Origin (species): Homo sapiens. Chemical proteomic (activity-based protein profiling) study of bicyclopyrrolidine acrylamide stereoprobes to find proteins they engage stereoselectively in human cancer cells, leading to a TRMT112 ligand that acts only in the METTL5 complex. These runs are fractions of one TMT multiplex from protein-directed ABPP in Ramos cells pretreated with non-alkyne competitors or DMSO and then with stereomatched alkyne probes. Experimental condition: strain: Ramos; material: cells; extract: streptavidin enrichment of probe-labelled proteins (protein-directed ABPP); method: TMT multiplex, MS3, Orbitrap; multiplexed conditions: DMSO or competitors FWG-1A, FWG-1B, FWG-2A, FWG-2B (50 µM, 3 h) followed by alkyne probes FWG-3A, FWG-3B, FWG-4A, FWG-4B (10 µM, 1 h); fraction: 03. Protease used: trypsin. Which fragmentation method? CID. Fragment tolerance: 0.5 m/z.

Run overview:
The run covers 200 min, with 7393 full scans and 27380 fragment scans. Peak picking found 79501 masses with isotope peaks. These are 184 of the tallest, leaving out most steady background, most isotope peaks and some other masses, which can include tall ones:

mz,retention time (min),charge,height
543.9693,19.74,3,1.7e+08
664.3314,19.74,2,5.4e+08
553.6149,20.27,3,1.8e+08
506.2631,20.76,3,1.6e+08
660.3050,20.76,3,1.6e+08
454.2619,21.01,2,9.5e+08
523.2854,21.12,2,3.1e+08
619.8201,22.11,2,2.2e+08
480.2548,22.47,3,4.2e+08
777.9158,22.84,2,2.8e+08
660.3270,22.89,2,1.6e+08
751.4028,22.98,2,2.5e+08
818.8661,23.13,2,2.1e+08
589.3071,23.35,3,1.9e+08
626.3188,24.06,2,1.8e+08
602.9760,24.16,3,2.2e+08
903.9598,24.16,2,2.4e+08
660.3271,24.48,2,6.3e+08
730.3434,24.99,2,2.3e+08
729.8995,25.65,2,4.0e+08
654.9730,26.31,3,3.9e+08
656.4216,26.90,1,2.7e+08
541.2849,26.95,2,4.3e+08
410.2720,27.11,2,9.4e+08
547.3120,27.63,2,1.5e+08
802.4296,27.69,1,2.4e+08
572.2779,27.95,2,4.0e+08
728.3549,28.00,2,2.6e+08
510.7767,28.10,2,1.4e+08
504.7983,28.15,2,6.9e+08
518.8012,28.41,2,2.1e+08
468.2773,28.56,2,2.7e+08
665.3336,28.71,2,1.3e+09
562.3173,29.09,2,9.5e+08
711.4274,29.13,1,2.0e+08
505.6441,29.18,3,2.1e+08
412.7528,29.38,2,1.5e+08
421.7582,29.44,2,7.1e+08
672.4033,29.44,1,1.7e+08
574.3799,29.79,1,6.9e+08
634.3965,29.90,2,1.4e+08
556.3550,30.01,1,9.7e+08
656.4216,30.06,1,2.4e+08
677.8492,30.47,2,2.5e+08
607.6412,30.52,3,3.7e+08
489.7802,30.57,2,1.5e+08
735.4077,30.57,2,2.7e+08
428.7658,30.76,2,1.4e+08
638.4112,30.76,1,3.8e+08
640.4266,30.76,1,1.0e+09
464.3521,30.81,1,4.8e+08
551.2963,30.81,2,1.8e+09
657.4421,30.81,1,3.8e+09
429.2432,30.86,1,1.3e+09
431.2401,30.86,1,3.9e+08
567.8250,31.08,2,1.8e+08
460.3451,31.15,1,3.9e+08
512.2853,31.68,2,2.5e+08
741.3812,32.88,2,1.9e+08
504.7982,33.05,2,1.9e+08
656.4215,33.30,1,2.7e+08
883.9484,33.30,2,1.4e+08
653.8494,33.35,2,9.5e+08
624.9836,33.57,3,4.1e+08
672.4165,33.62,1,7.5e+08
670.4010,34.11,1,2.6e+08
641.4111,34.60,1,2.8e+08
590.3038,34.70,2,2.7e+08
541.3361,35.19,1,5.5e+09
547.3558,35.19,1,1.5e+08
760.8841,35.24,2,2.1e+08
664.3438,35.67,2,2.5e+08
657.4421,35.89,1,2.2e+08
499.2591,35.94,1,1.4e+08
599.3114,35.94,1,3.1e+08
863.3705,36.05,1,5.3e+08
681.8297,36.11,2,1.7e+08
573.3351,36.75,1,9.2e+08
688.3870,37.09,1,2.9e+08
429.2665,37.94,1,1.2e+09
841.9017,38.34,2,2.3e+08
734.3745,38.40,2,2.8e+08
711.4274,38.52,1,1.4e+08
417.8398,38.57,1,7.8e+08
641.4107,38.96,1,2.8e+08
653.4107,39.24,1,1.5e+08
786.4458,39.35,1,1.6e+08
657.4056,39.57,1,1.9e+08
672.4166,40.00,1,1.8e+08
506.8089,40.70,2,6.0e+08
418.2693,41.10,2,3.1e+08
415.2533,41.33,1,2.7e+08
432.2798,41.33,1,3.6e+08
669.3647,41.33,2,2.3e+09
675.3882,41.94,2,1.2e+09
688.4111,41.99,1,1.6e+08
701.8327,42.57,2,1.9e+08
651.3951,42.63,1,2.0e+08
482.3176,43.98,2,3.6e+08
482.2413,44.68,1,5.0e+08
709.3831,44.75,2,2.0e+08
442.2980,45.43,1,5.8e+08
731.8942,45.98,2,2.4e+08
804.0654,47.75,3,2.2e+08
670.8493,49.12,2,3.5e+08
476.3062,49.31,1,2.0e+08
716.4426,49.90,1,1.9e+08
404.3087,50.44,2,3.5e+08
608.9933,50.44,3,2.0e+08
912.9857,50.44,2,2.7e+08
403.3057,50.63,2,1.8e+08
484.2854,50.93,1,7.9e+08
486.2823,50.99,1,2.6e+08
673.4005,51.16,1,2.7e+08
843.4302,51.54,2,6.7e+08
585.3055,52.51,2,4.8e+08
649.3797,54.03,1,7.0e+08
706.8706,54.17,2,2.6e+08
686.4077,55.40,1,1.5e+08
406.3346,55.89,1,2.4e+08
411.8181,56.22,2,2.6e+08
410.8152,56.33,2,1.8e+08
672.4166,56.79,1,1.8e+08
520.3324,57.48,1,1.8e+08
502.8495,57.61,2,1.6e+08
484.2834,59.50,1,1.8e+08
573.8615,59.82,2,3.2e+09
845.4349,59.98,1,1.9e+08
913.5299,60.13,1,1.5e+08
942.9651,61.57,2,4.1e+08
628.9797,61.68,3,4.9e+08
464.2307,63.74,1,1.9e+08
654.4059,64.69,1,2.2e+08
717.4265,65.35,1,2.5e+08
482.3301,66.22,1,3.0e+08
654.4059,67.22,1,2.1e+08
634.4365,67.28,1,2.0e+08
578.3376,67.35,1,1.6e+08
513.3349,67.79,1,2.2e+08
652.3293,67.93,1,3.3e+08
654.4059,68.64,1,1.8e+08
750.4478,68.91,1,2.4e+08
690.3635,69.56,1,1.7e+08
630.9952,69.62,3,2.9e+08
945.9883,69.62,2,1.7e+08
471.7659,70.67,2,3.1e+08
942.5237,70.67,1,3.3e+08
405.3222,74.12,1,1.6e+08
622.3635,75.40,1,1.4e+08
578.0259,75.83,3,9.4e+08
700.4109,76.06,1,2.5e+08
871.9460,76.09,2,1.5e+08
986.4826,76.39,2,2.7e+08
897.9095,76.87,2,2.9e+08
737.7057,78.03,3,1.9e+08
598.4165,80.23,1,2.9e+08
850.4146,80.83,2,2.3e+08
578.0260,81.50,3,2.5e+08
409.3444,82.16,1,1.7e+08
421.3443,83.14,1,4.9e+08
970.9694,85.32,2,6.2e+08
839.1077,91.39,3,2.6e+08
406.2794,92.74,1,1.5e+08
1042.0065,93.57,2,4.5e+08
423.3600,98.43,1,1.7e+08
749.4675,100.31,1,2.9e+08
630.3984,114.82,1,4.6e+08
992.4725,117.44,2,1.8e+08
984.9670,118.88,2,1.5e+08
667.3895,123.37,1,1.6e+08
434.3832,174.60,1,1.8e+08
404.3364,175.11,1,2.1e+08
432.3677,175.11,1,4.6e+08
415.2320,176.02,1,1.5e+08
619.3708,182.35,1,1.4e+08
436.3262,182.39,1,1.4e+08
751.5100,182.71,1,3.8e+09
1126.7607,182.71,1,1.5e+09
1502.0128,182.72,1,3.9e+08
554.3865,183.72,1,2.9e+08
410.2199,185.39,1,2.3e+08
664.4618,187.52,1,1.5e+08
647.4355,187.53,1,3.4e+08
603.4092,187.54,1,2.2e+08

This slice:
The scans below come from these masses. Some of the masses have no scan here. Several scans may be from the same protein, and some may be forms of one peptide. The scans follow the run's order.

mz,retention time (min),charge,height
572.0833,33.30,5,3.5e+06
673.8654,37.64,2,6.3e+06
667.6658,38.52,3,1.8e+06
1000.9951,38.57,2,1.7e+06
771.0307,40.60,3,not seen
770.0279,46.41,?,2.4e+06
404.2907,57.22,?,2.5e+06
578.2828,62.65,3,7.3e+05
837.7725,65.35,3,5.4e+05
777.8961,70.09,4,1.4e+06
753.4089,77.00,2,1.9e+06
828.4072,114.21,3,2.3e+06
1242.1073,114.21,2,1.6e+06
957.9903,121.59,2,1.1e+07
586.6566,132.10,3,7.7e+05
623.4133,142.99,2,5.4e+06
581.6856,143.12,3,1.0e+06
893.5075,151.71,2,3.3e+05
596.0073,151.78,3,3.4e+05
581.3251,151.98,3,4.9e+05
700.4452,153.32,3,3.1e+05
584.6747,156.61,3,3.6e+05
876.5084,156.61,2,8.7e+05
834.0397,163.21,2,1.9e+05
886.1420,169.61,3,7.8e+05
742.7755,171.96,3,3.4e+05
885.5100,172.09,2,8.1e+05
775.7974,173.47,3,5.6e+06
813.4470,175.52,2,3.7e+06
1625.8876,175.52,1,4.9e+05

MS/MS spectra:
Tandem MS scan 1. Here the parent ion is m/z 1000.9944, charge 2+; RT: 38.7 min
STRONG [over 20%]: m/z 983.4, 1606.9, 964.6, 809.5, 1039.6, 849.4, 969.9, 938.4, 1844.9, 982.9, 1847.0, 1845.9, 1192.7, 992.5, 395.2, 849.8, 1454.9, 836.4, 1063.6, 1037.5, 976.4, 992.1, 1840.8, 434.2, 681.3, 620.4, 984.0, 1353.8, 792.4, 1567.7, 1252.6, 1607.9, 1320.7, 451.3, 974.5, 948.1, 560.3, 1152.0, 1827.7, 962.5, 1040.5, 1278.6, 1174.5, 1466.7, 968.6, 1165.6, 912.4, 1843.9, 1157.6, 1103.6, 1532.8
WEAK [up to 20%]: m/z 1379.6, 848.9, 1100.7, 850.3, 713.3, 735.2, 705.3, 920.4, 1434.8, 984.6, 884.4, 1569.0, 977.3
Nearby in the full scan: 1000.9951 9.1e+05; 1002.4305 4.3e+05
Top candidate: (tmtpro)-ETSTLQVEQNGDYGR - 0.99
Source protein: La-related protein 4 (LARP4, Q71RC2)
Peak annotations:
1606.9 → b_12+
964.6 → b_6+
809.5 → y_7+
938.4 → y_8+
1192.7 → b_8+
395.2 → y_3+
836.4 → b_5+
1063.6 → b_7+
1037.5 → y_9+
992.1 → precursor-H2O++
434.2 → b_1+
681.3 → y_6+
1567.7 → y_14+
1607.9 → b_12+ 13C
1320.7 → b_9+
1278.6 → y_11+
1466.7 → y_13+
1165.6 → y_10+
1379.6 → y_12+
705.3 → b_4-H2O+
920.4 → y_8-H2O+
1434.8 → b_10+

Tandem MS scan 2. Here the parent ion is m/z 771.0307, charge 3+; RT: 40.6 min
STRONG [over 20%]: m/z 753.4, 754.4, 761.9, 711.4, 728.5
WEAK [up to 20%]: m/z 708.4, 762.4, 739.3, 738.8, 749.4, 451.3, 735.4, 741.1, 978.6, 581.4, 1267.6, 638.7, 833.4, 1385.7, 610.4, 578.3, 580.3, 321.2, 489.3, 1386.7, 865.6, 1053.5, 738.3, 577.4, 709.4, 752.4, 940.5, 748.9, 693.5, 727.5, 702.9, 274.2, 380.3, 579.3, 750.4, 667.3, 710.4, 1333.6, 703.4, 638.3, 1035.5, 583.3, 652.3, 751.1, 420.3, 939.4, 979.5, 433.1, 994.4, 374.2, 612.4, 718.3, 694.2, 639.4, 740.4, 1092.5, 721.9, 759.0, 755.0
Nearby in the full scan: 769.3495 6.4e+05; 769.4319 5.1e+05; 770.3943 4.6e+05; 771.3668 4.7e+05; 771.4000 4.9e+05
Top candidate: (tmtpro)-GADGM(ox)ILGGPQSDSDTDAQR - 0.90
Source protein: ATPase family gene 2 protein homolog A (AFG2A, Q8NB90)
Peak annotations:
978.6 → b_7+
638.7 → y_12++
610.4 → y_11++
489.3 → y_4+
865.6 → b_6+
577.4 → a_4+
752.4 → b_5+
702.9 → b_12++
667.3 → y_13++
1333.6 → y_13+
1035.5 → b_8+
979.5 → b_7+ 13C
994.4 → y_9+
374.2 → y_3+
1092.5 → b_9+

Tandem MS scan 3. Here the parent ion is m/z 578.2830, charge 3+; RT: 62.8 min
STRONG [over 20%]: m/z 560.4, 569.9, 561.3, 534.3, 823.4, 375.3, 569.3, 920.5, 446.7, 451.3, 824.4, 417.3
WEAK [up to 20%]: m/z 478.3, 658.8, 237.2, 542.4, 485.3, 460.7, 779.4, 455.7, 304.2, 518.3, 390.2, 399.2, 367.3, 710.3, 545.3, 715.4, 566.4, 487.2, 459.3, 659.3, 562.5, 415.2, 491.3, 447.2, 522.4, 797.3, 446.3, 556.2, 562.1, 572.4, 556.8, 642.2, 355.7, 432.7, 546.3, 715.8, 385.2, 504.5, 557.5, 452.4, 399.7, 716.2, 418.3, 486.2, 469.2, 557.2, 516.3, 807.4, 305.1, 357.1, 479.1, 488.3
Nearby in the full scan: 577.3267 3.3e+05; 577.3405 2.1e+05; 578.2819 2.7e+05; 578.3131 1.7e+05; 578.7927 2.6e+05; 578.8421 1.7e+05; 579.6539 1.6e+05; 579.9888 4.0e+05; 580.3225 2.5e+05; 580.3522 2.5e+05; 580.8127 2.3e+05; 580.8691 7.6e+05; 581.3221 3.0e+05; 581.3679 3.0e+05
Top candidate: (tmtpro)-EM(ox)ESIDQYIER - 0.90
Source protein: Nucleolar and spindle-associated protein 1 (NUSAP1, Q9BXS6)
Peak annotations:
823.4 → y_6+
824.4 → y_6+ 13C
417.3 → y_3+
658.8 → b_8++
779.4 → b_4-H2O+
455.7 → b_5++
304.2 → y_2+
710.3 → b_3+
715.4 → b_9++
797.3 → b_4+
418.3 → y_3+ 13C

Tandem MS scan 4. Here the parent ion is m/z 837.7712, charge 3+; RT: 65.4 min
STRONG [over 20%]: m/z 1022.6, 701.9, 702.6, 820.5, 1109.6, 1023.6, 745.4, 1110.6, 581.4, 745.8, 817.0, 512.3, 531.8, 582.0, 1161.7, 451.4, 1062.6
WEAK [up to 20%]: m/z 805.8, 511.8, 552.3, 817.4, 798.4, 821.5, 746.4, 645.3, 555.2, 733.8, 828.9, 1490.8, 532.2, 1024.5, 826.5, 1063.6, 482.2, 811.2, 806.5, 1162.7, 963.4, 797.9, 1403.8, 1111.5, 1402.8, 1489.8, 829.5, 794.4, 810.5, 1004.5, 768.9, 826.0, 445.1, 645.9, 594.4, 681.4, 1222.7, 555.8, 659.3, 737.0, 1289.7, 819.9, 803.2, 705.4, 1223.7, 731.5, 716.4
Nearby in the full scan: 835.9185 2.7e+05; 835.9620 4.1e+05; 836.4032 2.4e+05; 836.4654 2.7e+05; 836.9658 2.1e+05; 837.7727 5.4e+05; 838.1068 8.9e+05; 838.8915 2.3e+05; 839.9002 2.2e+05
Top candidate: (tmtpro)-AQSNEEVVQLSPDEETK(tmtpro) - 0.99
Source protein: 2-5A-dependent ribonuclease (RNASEL, Q05823)
Peak annotations:
1022.6 → y_6+
701.9 → b_10++
1109.6 → y_7+
1023.6 → y_6+ 13C
745.4 → b_11++
1110.6 → y_7+ 13C
581.4 → b_8++
531.8 → b_7++
1161.7 → b_8+
451.4 → y_1+
1062.6 → b_7+
511.8 → y_6++
552.3 → y_2+
817.4 → b_5-NH3+
645.3 → b_9++
1063.6 → b_7+ 13C
806.5 → a_5+
1162.7 → b_8+ 13C
963.4 → b_6+
1403.8 → b_10+ 13C
1402.8 → b_10+
1489.8 → b_11+
794.4 → b_12++
810.5 → y_4+
1004.5 → y_15++ or y_6-H2O+
681.4 → y_3+
1222.7 → y_8+
555.8 → y_7++
1289.7 → b_9+
705.4 → b_4+
1223.7 → y_8+ 13C
716.4 → y_10-H2O++

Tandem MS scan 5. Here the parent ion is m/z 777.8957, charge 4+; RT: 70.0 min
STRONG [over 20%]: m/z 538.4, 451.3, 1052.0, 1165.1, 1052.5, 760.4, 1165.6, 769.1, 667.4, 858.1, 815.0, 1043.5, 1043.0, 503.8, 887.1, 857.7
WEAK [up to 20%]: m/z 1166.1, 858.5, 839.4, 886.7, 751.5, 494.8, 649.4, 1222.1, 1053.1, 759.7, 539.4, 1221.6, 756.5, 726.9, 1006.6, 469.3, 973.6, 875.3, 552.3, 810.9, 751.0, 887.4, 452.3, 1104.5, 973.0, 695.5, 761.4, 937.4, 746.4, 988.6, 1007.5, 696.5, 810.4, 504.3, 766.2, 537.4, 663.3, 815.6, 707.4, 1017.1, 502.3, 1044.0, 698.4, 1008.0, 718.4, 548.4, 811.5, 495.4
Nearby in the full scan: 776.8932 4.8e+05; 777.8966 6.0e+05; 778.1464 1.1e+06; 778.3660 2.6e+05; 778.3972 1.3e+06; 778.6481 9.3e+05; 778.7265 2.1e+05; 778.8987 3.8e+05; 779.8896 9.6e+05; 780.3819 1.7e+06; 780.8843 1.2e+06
Top candidate: SEEETSPLVTHQNPAGPVASAPELESK(tmtpro) - 0.99
Source protein: Neutral amino acid transporter A (SLC1A4, P43007)
Peak annotations:
538.4 → y_2+
451.3 → y_1+
1052.0 → b_21++
1165.1 → b_23++
760.4 → b_7+
667.4 → y_3+
1043.0 → b_21-H2O++
503.8 → y_6++
649.4 → y_3-H2O+
539.4 → y_2+ 13C
1221.6 → b_24++
726.9 → b_13++
1006.6 → y_6+
810.9 → b_15++
452.3 → y_1+ 13C
973.0 → b_19++
761.4 → b_7+ 13C
937.4 → b_18++
988.6 → y_6-H2O+
1007.5 → y_6+ 13C
663.3 → b_6+
548.4 → a_5+

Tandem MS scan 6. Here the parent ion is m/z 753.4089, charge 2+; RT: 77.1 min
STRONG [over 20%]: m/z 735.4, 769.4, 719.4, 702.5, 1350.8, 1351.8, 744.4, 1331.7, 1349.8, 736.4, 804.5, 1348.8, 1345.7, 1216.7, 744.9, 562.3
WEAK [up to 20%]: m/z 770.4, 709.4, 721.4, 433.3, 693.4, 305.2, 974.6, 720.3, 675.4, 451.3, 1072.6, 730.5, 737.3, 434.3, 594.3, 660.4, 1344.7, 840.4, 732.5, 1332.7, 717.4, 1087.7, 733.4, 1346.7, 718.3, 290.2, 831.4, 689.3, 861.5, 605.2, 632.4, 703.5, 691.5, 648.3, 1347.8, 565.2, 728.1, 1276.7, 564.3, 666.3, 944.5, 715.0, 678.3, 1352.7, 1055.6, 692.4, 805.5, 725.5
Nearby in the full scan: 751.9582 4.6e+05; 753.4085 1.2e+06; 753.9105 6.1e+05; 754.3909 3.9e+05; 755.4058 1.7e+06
Top candidate: (tmtpro)-EQIEGLIEDR - 0.99
Source protein: Coiled-coil domain-containing protein 77 (CCDC77, Q9BR77)
Peak annotations:
702.5 → y_6+
744.4 → precursor-H2O++
1331.7 → b_9+
804.5 → b_4+
1216.7 → b_8+
562.3 → b_2+
974.6 → b_6+
675.4 → b_3+
1072.6 → y_9+
434.3 → b_1+
1332.7 → b_9+ 13C
1087.7 → b_7+
290.2 → y_2+
831.4 → y_7+
861.5 → b_5+
703.5 → y_6+ 13C
944.5 → y_8+
1055.6 → y_9-NH3+
805.5 → b_4+ 13C

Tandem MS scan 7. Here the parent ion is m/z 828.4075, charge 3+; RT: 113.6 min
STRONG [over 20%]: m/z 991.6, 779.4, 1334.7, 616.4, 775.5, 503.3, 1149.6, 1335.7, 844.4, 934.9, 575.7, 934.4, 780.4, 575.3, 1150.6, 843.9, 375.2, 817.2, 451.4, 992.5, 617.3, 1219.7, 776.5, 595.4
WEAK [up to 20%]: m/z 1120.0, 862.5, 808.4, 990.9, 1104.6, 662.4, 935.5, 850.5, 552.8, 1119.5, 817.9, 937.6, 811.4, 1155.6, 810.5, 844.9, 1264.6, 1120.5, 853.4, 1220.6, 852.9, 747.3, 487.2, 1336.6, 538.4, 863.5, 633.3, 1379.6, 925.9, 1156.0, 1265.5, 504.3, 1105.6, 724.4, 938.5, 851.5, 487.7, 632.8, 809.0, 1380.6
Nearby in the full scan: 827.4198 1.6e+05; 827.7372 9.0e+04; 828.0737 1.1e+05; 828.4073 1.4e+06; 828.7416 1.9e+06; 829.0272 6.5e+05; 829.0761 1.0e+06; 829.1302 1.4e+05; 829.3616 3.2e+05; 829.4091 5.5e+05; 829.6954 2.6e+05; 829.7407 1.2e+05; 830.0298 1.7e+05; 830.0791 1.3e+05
Top candidate: (tmtpro)-ELDLSELDDPDSAYLQEAR - 0.99
Source protein: Death domain-associated protein 6 (DAXX, Q9UER7)
Peak annotations:
991.6 → b_6+
779.4 → y_6+
1334.7 → b_9+
616.4 → y_5+
775.5 → b_4+
503.3 → y_4+
1149.6 → y_10+
1335.7 → b_9+ 13C
934.9 → b_14++
575.7 → y_10++
780.4 → y_6+ 13C
1150.6 → y_10+ 13C
843.9 → b_13-H2O++
375.2 → y_3+
992.5 → b_6+ 13C
617.3 → y_5+ 13C
1219.7 → b_8+
776.5 → b_4+ 13C
862.5 → b_5+
990.9 → b_15++
1104.6 → b_7+
662.4 → b_3+
850.5 → y_7+
1119.5 → b_17++
937.6 → y_8+
811.4 → y_14++
1264.6 → y_11+
853.4 → b_13++
1220.6 → b_8+ 13C
747.3 → y_13++
863.5 → b_5+ 13C
1379.6 → y_12+
1265.5 → y_11+ 13C
504.3 → y_4+ 13C
1105.6 → b_7+ 13C
938.5 → y_8+ 13C
851.5 → y_7+ 13C
632.8 → y_11++
1380.6 → y_12+ 13C

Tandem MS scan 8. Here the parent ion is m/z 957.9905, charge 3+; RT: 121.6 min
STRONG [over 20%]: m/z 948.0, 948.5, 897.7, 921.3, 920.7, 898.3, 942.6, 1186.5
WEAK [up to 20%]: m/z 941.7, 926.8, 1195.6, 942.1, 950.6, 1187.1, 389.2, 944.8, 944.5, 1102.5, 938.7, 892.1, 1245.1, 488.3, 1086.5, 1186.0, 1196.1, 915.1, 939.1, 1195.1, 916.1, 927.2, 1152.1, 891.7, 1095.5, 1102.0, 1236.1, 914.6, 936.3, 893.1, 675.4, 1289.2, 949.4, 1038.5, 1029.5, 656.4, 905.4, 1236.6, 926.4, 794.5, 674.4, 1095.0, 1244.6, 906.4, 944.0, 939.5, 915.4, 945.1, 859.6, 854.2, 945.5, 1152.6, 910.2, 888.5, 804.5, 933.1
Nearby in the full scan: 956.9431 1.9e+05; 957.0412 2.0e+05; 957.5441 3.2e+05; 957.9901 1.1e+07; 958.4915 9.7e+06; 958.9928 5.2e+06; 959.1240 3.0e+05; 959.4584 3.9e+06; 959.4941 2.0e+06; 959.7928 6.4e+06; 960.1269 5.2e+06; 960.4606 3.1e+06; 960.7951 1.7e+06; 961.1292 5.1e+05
Top candidate: no confident match

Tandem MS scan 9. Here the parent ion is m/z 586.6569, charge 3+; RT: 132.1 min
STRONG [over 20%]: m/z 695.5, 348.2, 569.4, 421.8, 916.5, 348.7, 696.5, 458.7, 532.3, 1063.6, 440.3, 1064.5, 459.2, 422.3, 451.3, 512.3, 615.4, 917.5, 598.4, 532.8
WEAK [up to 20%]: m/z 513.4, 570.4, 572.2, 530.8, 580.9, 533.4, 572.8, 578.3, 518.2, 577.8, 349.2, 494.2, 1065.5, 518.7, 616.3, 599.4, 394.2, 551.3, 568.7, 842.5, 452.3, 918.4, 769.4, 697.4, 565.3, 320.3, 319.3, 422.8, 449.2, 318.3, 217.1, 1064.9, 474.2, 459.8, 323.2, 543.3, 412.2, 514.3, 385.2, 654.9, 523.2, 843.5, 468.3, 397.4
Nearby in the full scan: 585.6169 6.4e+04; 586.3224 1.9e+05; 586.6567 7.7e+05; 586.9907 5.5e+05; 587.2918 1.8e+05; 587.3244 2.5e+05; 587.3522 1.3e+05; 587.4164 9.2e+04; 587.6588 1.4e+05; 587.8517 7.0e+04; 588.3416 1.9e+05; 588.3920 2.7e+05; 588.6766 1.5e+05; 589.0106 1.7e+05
Top candidate: (tmtpro)-YFPGM(ox)FPFK(tmtpro) - 0.99
Source protein: Scavenger receptor class B member 1 (SCARB1, Q8WTV0)
Peak annotations:
695.5 → y_3+
348.2 → y_3++
421.8 → y_4++
916.5 → b_5+
696.5 → y_3+ 13C
458.7 → b_5++
532.3 → b_6++
1063.6 → b_6+
440.3 → a_1+
1064.5 → b_6+ 13C
451.3 → y_1+
615.4 → b_2+
917.5 → b_5+ 13C
598.4 → y_2+
616.3 → b_2+ 13C
599.4 → y_2+ 13C
842.5 → y_4+
452.3 → y_1+ 13C
769.4 → b_4+
385.2 → b_4++
843.5 → y_4+ 13C
468.3 → b_1+

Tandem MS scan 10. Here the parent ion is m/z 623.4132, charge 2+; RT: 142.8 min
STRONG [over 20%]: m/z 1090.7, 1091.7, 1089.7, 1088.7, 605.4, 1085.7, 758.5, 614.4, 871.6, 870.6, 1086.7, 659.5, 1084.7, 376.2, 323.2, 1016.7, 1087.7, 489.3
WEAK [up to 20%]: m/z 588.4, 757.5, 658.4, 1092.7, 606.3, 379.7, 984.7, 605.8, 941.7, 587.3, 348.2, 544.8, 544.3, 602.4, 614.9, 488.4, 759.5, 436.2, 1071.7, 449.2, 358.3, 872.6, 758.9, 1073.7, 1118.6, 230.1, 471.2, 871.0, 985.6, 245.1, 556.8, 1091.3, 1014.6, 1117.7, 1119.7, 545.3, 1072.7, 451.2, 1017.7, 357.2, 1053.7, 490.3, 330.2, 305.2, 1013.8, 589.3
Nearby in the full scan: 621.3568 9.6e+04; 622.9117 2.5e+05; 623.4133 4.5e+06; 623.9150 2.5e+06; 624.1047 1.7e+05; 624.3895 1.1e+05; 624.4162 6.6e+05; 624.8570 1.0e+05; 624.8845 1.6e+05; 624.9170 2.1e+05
Top candidate: (tmtpro)-ALVAVLLSR - 0.99
Source protein: Stalled ribosome sensor GCN1 (GCN1, Q92616)
Peak annotations:
758.5 → b_5+
614.4 → precursor-H2O++
871.6 → b_6+
870.6 → y_8+
659.5 → b_4+
376.2 → b_1+
489.3 → b_2+
588.4 → b_3+
757.5 → y_7+
658.4 → y_6+
379.7 → y_7++
984.7 → b_7+
587.3 → y_5+
348.2 → a_1+
488.4 → y_4+
1071.7 → b_8+
358.3 → y_3-NH3+
872.6 → b_6+ 13C
985.6 → b_7+ 13C
245.1 → y_2-NH3+
1072.7 → b_8+ 13C
357.2 → y_3-H2O+
1053.7 → b_8-H2O+
490.3 → b_2+ 13C
589.3 → b_3+ 13C

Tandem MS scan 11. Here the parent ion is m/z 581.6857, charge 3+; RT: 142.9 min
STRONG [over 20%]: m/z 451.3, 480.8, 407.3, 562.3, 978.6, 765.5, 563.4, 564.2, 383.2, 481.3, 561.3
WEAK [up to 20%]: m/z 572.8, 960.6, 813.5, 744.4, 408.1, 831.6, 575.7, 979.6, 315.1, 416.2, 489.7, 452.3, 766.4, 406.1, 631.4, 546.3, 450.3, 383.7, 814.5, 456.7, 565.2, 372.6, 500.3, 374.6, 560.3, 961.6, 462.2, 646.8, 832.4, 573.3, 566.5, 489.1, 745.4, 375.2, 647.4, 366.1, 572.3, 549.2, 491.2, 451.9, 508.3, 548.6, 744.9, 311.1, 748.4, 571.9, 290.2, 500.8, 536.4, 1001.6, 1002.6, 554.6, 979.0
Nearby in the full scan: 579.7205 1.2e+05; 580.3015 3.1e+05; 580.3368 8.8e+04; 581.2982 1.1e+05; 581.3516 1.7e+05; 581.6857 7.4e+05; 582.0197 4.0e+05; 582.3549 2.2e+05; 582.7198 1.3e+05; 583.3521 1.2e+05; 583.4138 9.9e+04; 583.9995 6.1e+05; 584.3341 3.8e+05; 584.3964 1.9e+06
Top candidate: (tmtpro)-AIAALSFWQK(tmtpro) - 0.99
Source protein: TraB domain-containing protein (TRABD, Q9H4I3)
Peak annotations:
451.3 → y_1+
480.8 → b_7-H2O++
407.3 → b_6-H2O++
562.3 → y_2-NH3+
978.6 → b_7+
765.5 → y_3+
383.2 → y_3++
561.3 → y_2-H2O+
960.6 → b_7-H2O+
813.5 → b_6-H2O+
744.4 → b_5+
831.6 → b_6+
575.7 → precursor-H2O+++
416.2 → b_6++
489.7 → b_7++
766.4 → y_3+ 13C
631.4 → b_4+
814.5 → b_6-H2O+ 13C
500.3 → y_5++
560.3 → b_3+
961.6 → b_7-H2O+ 13C
832.4 → b_6+ 13C
748.4 → y_3-NH3+
290.2 → y_2++

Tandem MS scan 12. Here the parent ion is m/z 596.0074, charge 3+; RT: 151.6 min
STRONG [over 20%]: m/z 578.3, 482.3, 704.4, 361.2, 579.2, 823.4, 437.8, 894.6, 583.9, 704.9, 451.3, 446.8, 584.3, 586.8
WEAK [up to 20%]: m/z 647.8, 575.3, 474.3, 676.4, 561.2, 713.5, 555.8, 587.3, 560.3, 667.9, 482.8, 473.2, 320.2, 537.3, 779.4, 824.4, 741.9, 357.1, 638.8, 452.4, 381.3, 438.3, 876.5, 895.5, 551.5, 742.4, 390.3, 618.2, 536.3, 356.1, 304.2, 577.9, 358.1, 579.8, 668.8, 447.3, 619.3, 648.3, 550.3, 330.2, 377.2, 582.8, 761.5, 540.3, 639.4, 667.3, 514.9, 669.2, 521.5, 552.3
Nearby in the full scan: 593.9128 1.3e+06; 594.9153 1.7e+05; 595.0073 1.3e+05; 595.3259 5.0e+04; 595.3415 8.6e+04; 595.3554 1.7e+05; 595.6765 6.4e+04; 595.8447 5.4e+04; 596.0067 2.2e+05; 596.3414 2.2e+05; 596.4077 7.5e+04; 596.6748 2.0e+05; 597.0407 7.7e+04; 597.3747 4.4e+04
Top candidate: (tmtpro)-LIM(ox)TLAFTTLGER - 0.99
Source protein: Scavenger receptor class B member 1 (SCARB1, Q8WTV0)
Peak annotations:
482.3 → b_6++
704.4 → b_10-H2O++
361.2 → y_3+
823.4 → y_7+
894.6 → y_8+
575.3 → y_5+
474.3 → y_4+
676.4 → y_6+
713.5 → b_10++
555.8 → b_7++
779.4 → b_4+
824.4 → y_7+ 13C
741.9 → b_11++
895.5 → y_8+ 13C
390.3 → a_1+
304.2 → y_2+
761.5 → b_4-H2O+

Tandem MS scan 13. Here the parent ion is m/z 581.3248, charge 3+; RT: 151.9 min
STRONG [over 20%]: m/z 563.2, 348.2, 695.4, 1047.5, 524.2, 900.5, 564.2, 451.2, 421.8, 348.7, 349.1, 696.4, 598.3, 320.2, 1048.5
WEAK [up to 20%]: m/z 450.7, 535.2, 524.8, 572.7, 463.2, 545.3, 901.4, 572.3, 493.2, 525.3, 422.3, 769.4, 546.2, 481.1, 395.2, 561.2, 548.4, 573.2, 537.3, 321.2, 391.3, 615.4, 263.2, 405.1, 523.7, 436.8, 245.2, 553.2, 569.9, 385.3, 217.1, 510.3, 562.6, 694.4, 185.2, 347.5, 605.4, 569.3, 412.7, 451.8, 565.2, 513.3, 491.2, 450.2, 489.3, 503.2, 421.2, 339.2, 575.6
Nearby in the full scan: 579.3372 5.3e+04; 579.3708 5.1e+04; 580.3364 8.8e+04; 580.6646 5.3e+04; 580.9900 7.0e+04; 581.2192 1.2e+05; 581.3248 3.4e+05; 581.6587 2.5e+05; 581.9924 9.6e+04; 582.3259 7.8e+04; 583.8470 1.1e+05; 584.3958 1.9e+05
Relative to scan 9, the neutral mass is about 16.00 Da lighter. The peaks in common include that scan's b_2+, b_4+, b_4++, y_1+, y_2+, y_3+, y_3++ and y_4++. Moved by the same mass, divided by the ion's charge: scan 9's b_5+ to 900.5, b_5++ to 450.7, b_6+ to 1047.5, b_6++ to 524.2.
Top candidate: (tmtpro)-YFPGMFPFK(tmtpro) - 0.99
Source protein: Scavenger receptor class B member 1 (SCARB1, Q8WTV0)
Peak annotations:
348.2 → y_3++
695.4 → y_3+
1047.5 → b_6+
524.2 → b_6++
900.5 → b_5+
451.2 → y_1+
421.8 → y_4++
696.4 → y_3+ 13C
598.3 → y_2+
1048.5 → b_6+ 13C
450.7 → b_5++
572.7 → b_7++
901.4 → b_5+ 13C
769.4 → b_4+
615.4 → b_2+
385.3 → b_4++
694.4 → b_3-H2O+

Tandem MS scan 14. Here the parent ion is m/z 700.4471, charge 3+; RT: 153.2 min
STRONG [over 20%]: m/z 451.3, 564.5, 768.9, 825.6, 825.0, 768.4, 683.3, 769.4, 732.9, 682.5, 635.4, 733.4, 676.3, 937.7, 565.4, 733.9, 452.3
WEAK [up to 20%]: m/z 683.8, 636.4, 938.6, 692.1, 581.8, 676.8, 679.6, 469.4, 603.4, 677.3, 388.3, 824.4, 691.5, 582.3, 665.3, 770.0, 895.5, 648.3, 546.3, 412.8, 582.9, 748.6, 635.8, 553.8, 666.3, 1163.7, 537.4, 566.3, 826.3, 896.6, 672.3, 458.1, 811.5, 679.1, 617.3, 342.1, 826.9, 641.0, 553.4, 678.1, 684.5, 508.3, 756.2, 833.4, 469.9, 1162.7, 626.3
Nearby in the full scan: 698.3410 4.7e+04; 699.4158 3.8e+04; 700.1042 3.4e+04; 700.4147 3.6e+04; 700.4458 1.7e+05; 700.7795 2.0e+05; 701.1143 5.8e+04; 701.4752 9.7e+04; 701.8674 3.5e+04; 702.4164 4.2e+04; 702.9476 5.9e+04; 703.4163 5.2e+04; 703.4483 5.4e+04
Top candidate: (tmtpro)-HLGVILPAVM(ox)LALK(tmtpro) - 0.99
Source protein: Stalled ribosome sensor GCN1 (GCN1, Q92616)
Peak annotations:
451.3 → y_1+
564.5 → y_2+
768.9 → b_12++
825.0 → b_13++
732.9 → b_11++
635.4 → y_3+
676.3 → b_10++
937.7 → b_6+
565.4 → y_2+ 13C
452.3 → y_1+ 13C
938.6 → b_6+ 13C
581.8 → y_8++
469.4 → b_6++
603.4 → b_9++
895.5 → y_5+
412.8 → b_5++
748.6 → y_4+
537.4 → b_2-H2O+
553.4 → b_8++
1162.7 → y_8+

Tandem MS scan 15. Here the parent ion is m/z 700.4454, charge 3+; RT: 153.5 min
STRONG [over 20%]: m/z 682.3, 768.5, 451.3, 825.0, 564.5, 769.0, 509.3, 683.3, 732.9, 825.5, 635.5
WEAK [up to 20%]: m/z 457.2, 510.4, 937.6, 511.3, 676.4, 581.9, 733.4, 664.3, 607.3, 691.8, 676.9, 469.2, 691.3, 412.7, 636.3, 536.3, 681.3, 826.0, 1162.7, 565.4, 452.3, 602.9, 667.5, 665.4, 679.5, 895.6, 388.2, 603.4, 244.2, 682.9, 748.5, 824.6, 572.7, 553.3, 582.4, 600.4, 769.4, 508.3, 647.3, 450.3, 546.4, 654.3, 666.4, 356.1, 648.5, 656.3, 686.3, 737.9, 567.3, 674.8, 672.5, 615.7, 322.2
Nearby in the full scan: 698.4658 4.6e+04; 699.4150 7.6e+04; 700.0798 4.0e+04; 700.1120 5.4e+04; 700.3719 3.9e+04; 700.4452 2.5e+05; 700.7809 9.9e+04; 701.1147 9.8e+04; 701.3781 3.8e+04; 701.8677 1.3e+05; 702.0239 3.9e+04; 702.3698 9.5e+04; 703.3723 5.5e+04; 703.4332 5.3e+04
Same precursor as scan 14 and at about the same time. The peaks in common include scan 14's b_13++, y_1+, y_2+, y_3+, y_4+, y_5+, y_8+ and y_8++.
Top candidate: (tmtpro)-HLGVILPAVM(ox)LALK(tmtpro) - 0.99
Source protein: Stalled ribosome sensor GCN1 (GCN1, Q92616)
Peak annotations:
768.5 → b_12++
451.3 → y_1+
825.0 → b_13++
564.5 → y_2+
509.3 → b_7-H2O++ or b_7-NH3++
732.9 → b_11++
635.5 → y_3+
937.6 → b_6+
676.4 → b_10++
581.9 → y_8++
469.2 → b_6++
412.7 → b_5++
636.3 → y_3+ 13C
1162.7 → y_8+
565.4 → y_2+ 13C
452.3 → y_1+ 13C
602.9 → b_9++
895.6 → y_5+
748.5 → y_4+
824.6 → b_5+
553.3 → b_8++
546.4 → y_2-H2O+

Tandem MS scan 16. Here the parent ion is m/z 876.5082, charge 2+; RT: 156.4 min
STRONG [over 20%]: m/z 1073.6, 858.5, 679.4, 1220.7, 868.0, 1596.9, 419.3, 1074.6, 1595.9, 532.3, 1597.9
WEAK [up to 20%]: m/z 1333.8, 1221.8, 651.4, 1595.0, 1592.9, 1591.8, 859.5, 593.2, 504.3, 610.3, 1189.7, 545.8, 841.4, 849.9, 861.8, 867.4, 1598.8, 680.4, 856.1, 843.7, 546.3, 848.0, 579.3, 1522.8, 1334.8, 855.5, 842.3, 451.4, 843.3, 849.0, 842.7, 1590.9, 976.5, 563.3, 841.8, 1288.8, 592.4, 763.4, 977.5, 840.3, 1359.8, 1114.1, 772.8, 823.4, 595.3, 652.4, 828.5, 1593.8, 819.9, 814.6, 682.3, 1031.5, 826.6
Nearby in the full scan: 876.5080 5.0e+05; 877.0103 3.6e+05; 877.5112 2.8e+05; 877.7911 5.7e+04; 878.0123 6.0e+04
Top candidate: (tmtpro)-NLFPSNLVVAAFR - 0.99
Source protein: Neutral amino acid transporter A (SLC1A4, P43007)
Peak annotations:
1073.6 → y_10+
679.4 → b_3+
1220.7 → y_11+
419.3 → b_1+
1074.6 → y_10+ 13C
532.3 → b_2+
1333.8 → y_12+
1221.8 → y_11+ 13C
651.4 → a_3+
504.3 → a_2+
1189.7 → b_8+
867.4 → precursor-H2O++
680.4 → b_3+ 13C
546.3 → y_5-NH3+
1334.8 → y_12+ 13C
976.5 → y_9+
563.3 → y_5+
1288.8 → b_9+
1359.8 → b_10+

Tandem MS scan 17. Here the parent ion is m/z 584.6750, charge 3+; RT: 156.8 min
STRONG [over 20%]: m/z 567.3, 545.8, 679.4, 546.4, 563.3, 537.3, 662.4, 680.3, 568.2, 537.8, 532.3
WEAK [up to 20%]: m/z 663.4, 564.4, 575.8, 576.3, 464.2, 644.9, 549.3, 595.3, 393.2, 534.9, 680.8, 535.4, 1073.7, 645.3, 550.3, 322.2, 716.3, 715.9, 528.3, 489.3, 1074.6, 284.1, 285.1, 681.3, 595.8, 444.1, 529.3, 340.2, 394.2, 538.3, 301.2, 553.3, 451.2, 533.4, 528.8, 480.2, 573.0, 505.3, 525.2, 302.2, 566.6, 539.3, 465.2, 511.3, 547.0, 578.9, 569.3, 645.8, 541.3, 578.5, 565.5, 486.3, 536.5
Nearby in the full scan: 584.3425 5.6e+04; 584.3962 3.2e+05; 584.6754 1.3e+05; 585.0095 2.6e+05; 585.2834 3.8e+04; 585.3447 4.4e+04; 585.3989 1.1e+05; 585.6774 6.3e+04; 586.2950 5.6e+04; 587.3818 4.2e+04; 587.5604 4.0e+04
Same neutral mass as scan 16, at another charge and at about the same time. Recurring here: scan 16's b_2+, b_3+, y_5+ and y_10+.
Top candidate: (tmtpro)-NLFPSNLVVAAFR - 0.99
Source protein: Neutral amino acid transporter A (SLC1A4, P43007)
Peak annotations:
545.8 → b_7++
679.4 → b_3+
563.3 → y_5+
537.3 → y_10++
662.4 → y_6+
532.3 → b_2+
663.4 → y_6+ 13C
564.4 → y_5+ 13C
464.2 → y_4+
644.9 → b_9++
595.3 → b_8++
393.2 → y_3+
1073.7 → y_10+
322.2 → y_2+
715.9 → b_11++
528.3 → y_10-H2O++
489.3 → b_6++ or y_9++
1074.6 → y_10+ 13C
533.4 → b_2+ 13C
465.2 → y_4+ 13C

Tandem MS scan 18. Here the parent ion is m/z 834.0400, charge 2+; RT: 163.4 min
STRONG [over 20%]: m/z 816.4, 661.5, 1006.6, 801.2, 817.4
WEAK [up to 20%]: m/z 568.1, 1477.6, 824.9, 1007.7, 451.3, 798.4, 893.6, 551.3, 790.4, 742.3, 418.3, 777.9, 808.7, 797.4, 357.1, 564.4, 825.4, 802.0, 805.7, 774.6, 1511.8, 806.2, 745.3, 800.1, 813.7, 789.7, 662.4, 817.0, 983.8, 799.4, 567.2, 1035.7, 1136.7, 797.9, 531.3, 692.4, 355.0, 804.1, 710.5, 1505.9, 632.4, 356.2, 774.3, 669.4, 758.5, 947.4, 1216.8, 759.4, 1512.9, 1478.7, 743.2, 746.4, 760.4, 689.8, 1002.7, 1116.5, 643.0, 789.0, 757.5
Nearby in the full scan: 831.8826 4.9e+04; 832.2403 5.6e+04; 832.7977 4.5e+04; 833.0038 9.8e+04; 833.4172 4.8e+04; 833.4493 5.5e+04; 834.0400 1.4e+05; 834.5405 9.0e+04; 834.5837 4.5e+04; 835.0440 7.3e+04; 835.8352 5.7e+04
Top candidate: (tmtpro)-LLTNFLPLK(tmtpro) - 0.99
Source protein: GTP-binding protein 10 (GTPBP10, A4D1E9)
Peak annotations:
661.5 → y_3+
1006.6 → b_6+
824.9 → precursor-H2O++
1007.7 → b_6+ 13C
451.3 → y_1+
893.6 → b_5+
418.3 → b_1+
564.4 → y_2+
774.6 → y_4+
662.4 → y_3+ 13C
1035.7 → y_6+
1136.7 → y_7+
531.3 → b_2+
632.4 → b_3+
1216.8 → b_8+
757.5 → y_4-NH3+

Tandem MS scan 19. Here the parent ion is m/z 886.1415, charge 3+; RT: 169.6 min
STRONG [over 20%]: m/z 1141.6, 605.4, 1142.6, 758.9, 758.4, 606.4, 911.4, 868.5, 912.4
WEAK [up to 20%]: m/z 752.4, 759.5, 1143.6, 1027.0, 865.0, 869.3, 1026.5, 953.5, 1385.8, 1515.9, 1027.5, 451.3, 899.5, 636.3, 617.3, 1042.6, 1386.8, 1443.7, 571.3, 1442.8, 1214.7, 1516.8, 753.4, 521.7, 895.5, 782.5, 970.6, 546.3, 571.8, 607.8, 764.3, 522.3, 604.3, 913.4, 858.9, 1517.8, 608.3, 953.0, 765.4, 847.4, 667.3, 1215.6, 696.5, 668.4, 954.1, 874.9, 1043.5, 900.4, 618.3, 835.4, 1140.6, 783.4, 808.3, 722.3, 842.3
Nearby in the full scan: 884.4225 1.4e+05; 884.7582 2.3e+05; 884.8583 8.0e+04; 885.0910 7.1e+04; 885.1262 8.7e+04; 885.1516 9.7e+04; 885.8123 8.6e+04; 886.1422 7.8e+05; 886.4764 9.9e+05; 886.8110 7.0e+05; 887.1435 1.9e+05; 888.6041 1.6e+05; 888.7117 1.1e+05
Top candidate: (tmtpro)-LSYNIM(ox)VPFGPFAFM(ox)PGK(tmtpro) - 0.99
Source protein: Unconventional prefoldin RPB5 interactor 1 (URI1, O94763)
Peak annotations:
1141.6 → b_7+
605.4 → y_3+
1142.6 → b_7+ 13C
758.4 → y_11++
606.4 → y_3+ 13C
752.4 → y_4+
1027.0 → b_15++
1385.8 → b_9+
1515.9 → y_11+
451.3 → y_1+
899.5 → y_5+
636.3 → y_9++
1042.6 → b_6+
1386.8 → b_9+ 13C
1443.7 → b_10+ 13C
1442.8 → b_10+
1214.7 → y_8+
1516.8 → y_11+ 13C
753.4 → y_4+ 13C
895.5 → b_5+
782.5 → b_4+
970.6 → y_6+
607.8 → y_8++
953.0 → b_14++
1215.6 → y_8+ 13C
1043.5 → b_6+ 13C
900.4 → y_5+ 13C
783.4 → b_4+ 13C

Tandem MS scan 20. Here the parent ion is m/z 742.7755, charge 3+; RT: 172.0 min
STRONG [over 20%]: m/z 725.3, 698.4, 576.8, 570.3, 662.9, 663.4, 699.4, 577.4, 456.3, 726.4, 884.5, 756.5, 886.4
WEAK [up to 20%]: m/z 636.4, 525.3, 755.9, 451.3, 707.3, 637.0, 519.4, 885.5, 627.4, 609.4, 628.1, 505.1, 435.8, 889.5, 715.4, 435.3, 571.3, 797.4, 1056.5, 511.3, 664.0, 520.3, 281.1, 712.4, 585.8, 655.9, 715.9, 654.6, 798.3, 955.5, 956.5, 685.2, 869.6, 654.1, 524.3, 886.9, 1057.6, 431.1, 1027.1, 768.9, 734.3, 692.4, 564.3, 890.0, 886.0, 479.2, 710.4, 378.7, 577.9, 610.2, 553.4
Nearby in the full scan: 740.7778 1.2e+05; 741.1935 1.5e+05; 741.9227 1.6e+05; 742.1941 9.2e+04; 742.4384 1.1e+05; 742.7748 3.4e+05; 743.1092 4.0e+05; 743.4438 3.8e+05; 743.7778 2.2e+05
Top candidate: (tmtpro)-LPQLISTITASVQNPALR - 0.99
Source protein: Stalled ribosome sensor GCN1 (GCN1, Q92616)
Peak annotations:
698.4 → y_6+
570.3 → y_5+
662.9 → b_10-H2O++
699.4 → y_6+ 13C
456.3 → y_4+
884.5 → y_8+
756.5 → b_4+
885.5 → y_8+ 13C
715.4 → b_11++
571.3 → y_5+ 13C
797.4 → y_7+
1056.5 → y_10+
585.8 → y_11++ or b_8++
955.5 → y_9+
869.6 → b_5+
1027.1 → b_17++
886.0 → b_14++
553.4 → y_5-NH3+

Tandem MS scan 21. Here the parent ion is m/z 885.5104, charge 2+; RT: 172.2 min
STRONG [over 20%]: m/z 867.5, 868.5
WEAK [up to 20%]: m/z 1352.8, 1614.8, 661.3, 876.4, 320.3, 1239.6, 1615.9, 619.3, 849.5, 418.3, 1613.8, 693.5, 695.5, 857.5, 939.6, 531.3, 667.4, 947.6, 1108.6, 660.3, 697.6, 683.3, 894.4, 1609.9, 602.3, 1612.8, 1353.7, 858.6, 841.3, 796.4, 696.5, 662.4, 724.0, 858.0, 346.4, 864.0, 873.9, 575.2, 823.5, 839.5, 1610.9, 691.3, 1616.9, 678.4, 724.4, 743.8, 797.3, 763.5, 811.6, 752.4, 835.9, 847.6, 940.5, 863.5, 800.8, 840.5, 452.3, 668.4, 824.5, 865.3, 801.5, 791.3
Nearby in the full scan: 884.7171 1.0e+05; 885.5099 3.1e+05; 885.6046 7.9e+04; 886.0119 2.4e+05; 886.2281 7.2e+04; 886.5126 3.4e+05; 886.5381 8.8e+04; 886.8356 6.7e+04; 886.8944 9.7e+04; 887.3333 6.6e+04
Against scan 12, the neutral mass is about 15.99 Da lighter. The peaks in common include scan 12's y_5+, y_7+ and y_8+. Shifted by that mass: scan 12's b_4+ to 763.5.
Top candidate: (tmtpro)-LIMTLAFTTLGER - 0.99
Source protein: Scavenger receptor class B member 1 (SCARB1, Q8WTV0)
Peak annotations:
1352.8 → y_12+
1239.6 → y_11+
418.3 → b_1+
531.3 → b_2+
947.6 → b_6+
1108.6 → y_10+
894.4 → y_8+
1353.7 → y_12+ 13C
662.4 → b_3+
575.2 → y_5+
823.5 → y_7+
763.5 → b_4+

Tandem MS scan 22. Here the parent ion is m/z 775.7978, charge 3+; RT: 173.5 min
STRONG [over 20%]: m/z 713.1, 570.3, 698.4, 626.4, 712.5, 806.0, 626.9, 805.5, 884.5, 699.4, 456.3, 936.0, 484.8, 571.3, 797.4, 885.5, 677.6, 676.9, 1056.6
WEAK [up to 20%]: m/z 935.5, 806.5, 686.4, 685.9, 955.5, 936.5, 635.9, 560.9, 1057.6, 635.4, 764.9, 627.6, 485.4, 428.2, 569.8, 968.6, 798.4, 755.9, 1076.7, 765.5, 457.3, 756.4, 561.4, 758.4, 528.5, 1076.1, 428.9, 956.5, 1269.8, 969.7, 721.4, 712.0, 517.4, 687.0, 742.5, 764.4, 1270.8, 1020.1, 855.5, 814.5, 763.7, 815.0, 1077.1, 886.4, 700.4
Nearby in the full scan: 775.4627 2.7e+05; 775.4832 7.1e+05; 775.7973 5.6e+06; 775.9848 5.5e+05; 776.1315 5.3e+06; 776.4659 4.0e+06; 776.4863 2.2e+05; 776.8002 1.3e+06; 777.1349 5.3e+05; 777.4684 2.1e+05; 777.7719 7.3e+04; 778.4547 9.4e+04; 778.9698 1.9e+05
Against scan 20, this peptide measures about 99.07 Da heavier. Shared peaks include that scan's y_4+, y_5+, y_6+, y_7+, y_8+, y_9+ and y_10+. Moved by the same mass, divided by the ion's charge: scan 20's b_4+ to 855.5 (b_5+ here), b_5+ to 968.6 (b_6+ here), b_11++ to 764.9 (b_12++ here), b_14++ to 936.0 (b_15++ here), b_17++ to 1076.1 (b_18++ here).
Top candidate: (tmtpro)-VLPQLISTITASVQNPALR - 0.99
Source protein: Stalled ribosome sensor GCN1 (GCN1, Q92616)
Peak annotations:
570.3 → y_5+
698.4 → y_6+
626.4 → b_9-H2O++
712.5 → b_11-H2O++
805.5 → b_13-H2O++
884.5 → y_8+
699.4 → y_6+ 13C
456.3 → y_4+
936.0 → b_15++
484.8 → b_6++
571.3 → y_5+ 13C
797.4 → y_7+
885.5 → y_8+ 13C
676.9 → b_10-H2O++
1056.6 → y_10+
686.4 → b_10++
955.5 → y_9+
1057.6 → y_10+ 13C
635.4 → b_9++
764.9 → b_12++
968.6 → b_6+
798.4 → y_7+ 13C
457.3 → y_4+ 13C
1076.1 → b_18++
956.5 → y_9+ 13C
1269.8 → b_9+
969.7 → b_6+ 13C
721.4 → b_11++
517.4 → b_2+
742.5 → b_4+
855.5 → b_5+
814.5 → b_13++

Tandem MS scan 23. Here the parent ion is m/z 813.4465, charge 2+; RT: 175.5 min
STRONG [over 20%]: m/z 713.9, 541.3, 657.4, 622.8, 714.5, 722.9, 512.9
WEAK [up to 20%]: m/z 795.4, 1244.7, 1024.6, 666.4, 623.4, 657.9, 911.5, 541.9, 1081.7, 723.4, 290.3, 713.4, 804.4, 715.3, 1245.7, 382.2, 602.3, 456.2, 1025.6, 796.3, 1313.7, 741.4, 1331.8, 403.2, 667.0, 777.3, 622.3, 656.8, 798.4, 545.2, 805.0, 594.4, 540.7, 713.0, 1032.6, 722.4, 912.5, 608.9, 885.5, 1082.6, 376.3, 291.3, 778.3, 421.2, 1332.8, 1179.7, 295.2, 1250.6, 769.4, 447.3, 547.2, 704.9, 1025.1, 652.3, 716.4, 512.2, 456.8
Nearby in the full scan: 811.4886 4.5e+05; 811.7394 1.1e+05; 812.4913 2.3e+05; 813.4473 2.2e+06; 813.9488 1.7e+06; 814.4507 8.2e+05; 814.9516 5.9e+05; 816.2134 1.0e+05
Top candidate: (tmtpro)-AAFFGLLGYSLY - 0.99
Source protein: TraB domain-containing protein (TRABD, Q9H4I3)
Peak annotations:
1244.7 → b_9+
1024.6 → b_7+
911.5 → b_6+
1081.7 → b_8+
723.4 → b_4-H2O+
713.4 → a_4+
1245.7 → b_9+ 13C
382.2 → y_3+
602.3 → y_5+
1313.7 → b_10-H2O+
741.4 → b_4+
1331.8 → b_10+
798.4 → b_5+
545.2 → y_4+
594.4 → b_3+
1032.6 → y_9+
912.5 → b_6+ 13C
885.5 → y_8+
1082.6 → b_8+ 13C
376.3 → b_1+
1332.8 → b_10+ 13C
295.2 → y_2+
447.3 → b_2+

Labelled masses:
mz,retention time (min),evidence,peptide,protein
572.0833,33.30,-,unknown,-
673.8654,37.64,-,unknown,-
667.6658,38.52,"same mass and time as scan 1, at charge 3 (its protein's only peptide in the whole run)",(tmtpro)-ETSTLQVEQNGDYGR,LARP4 (rests on one peptide)
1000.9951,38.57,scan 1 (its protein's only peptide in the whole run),(tmtpro)-ETSTLQVEQNGDYGR,LARP4 (rests on one peptide)
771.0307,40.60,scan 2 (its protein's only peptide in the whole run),(tmtpro)-GADGM(ox)ILGGPQSDSDTDAQR,AFG2A (rests on one peptide)
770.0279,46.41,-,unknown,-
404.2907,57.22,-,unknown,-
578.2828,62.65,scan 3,(tmtpro)-EM(ox)ESIDQYIER,NUSAP1
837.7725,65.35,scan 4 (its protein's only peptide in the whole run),(tmtpro)-AQSNEEVVQLSPDEETK(tmtpro),RNASEL (rests on one peptide)
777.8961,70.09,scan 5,SEEETSPLVTHQNPAGPVASAPELESK(tmtpro),SLC1A4
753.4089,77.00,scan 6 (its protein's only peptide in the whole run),(tmtpro)-EQIEGLIEDR,CCDC77 (rests on one peptide)
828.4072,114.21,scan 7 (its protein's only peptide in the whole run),(tmtpro)-ELDLSELDDPDSAYLQEAR,DAXX (rests on one peptide)
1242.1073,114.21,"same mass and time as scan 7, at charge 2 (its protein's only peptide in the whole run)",(tmtpro)-ELDLSELDDPDSAYLQEAR,DAXX (rests on one peptide)
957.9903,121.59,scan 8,unknown,-
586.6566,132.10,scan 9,(tmtpro)-YFPGM(ox)FPFK(tmtpro),SCARB1
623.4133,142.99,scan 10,(tmtpro)-ALVAVLLSR,GCN1
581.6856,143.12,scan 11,(tmtpro)-AIAALSFWQK(tmtpro),TRABD
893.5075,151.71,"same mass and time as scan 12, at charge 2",(tmtpro)-LIM(ox)TLAFTTLGER,SCARB1
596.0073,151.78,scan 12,(tmtpro)-LIM(ox)TLAFTTLGER,SCARB1
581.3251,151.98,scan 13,(tmtpro)-YFPGMFPFK(tmtpro),SCARB1
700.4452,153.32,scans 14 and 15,(tmtpro)-HLGVILPAVM(ox)LALK(tmtpro),GCN1
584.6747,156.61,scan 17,(tmtpro)-NLFPSNLVVAAFR,SLC1A4
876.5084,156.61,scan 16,(tmtpro)-NLFPSNLVVAAFR,SLC1A4
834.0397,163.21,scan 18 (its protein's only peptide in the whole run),(tmtpro)-LLTNFLPLK(tmtpro),GTPBP10 (rests on one peptide)
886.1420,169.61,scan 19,(tmtpro)-LSYNIM(ox)VPFGPFAFM(ox)PGK(tmtpro),URI1
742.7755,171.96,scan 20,(tmtpro)-LPQLISTITASVQNPALR,GCN1
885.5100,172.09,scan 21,(tmtpro)-LIMTLAFTTLGER,SCARB1
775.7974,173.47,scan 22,(tmtpro)-VLPQLISTITASVQNPALR,GCN1
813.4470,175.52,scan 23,(tmtpro)-AAFFGLLGYSLY,TRABD
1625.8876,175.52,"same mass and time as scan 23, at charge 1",(tmtpro)-AAFFGLLGYSLY,TRABD

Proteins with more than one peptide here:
- Scans 5, 16 and 17: 2 peptides of Neutral amino acid transporter A (SLC1A4, P43007). These scans cover residues 177-189 and 502-528 of its 532 residues.
- Scans 9, 12, 13 and 21: 2 peptides of Scavenger receptor class B member 1 (SCARB1, Q8WTV0). These scans cover residues 157-169 and 194-202 of its 552 residues.
- Scans 10, 14, 15, 20 and 22: 4 peptides of Stalled ribosome sensor GCN1 (GCN1, Q92616). These scans cover residues 568-576, 738-756 and 2108-2121 of its 2671 residues.
- Scans 11 and 23: 2 peptides of TraB domain-containing protein (TRABD, Q9H4I3). These scans cover residues 200-209 and 336-347 of its 376 residues.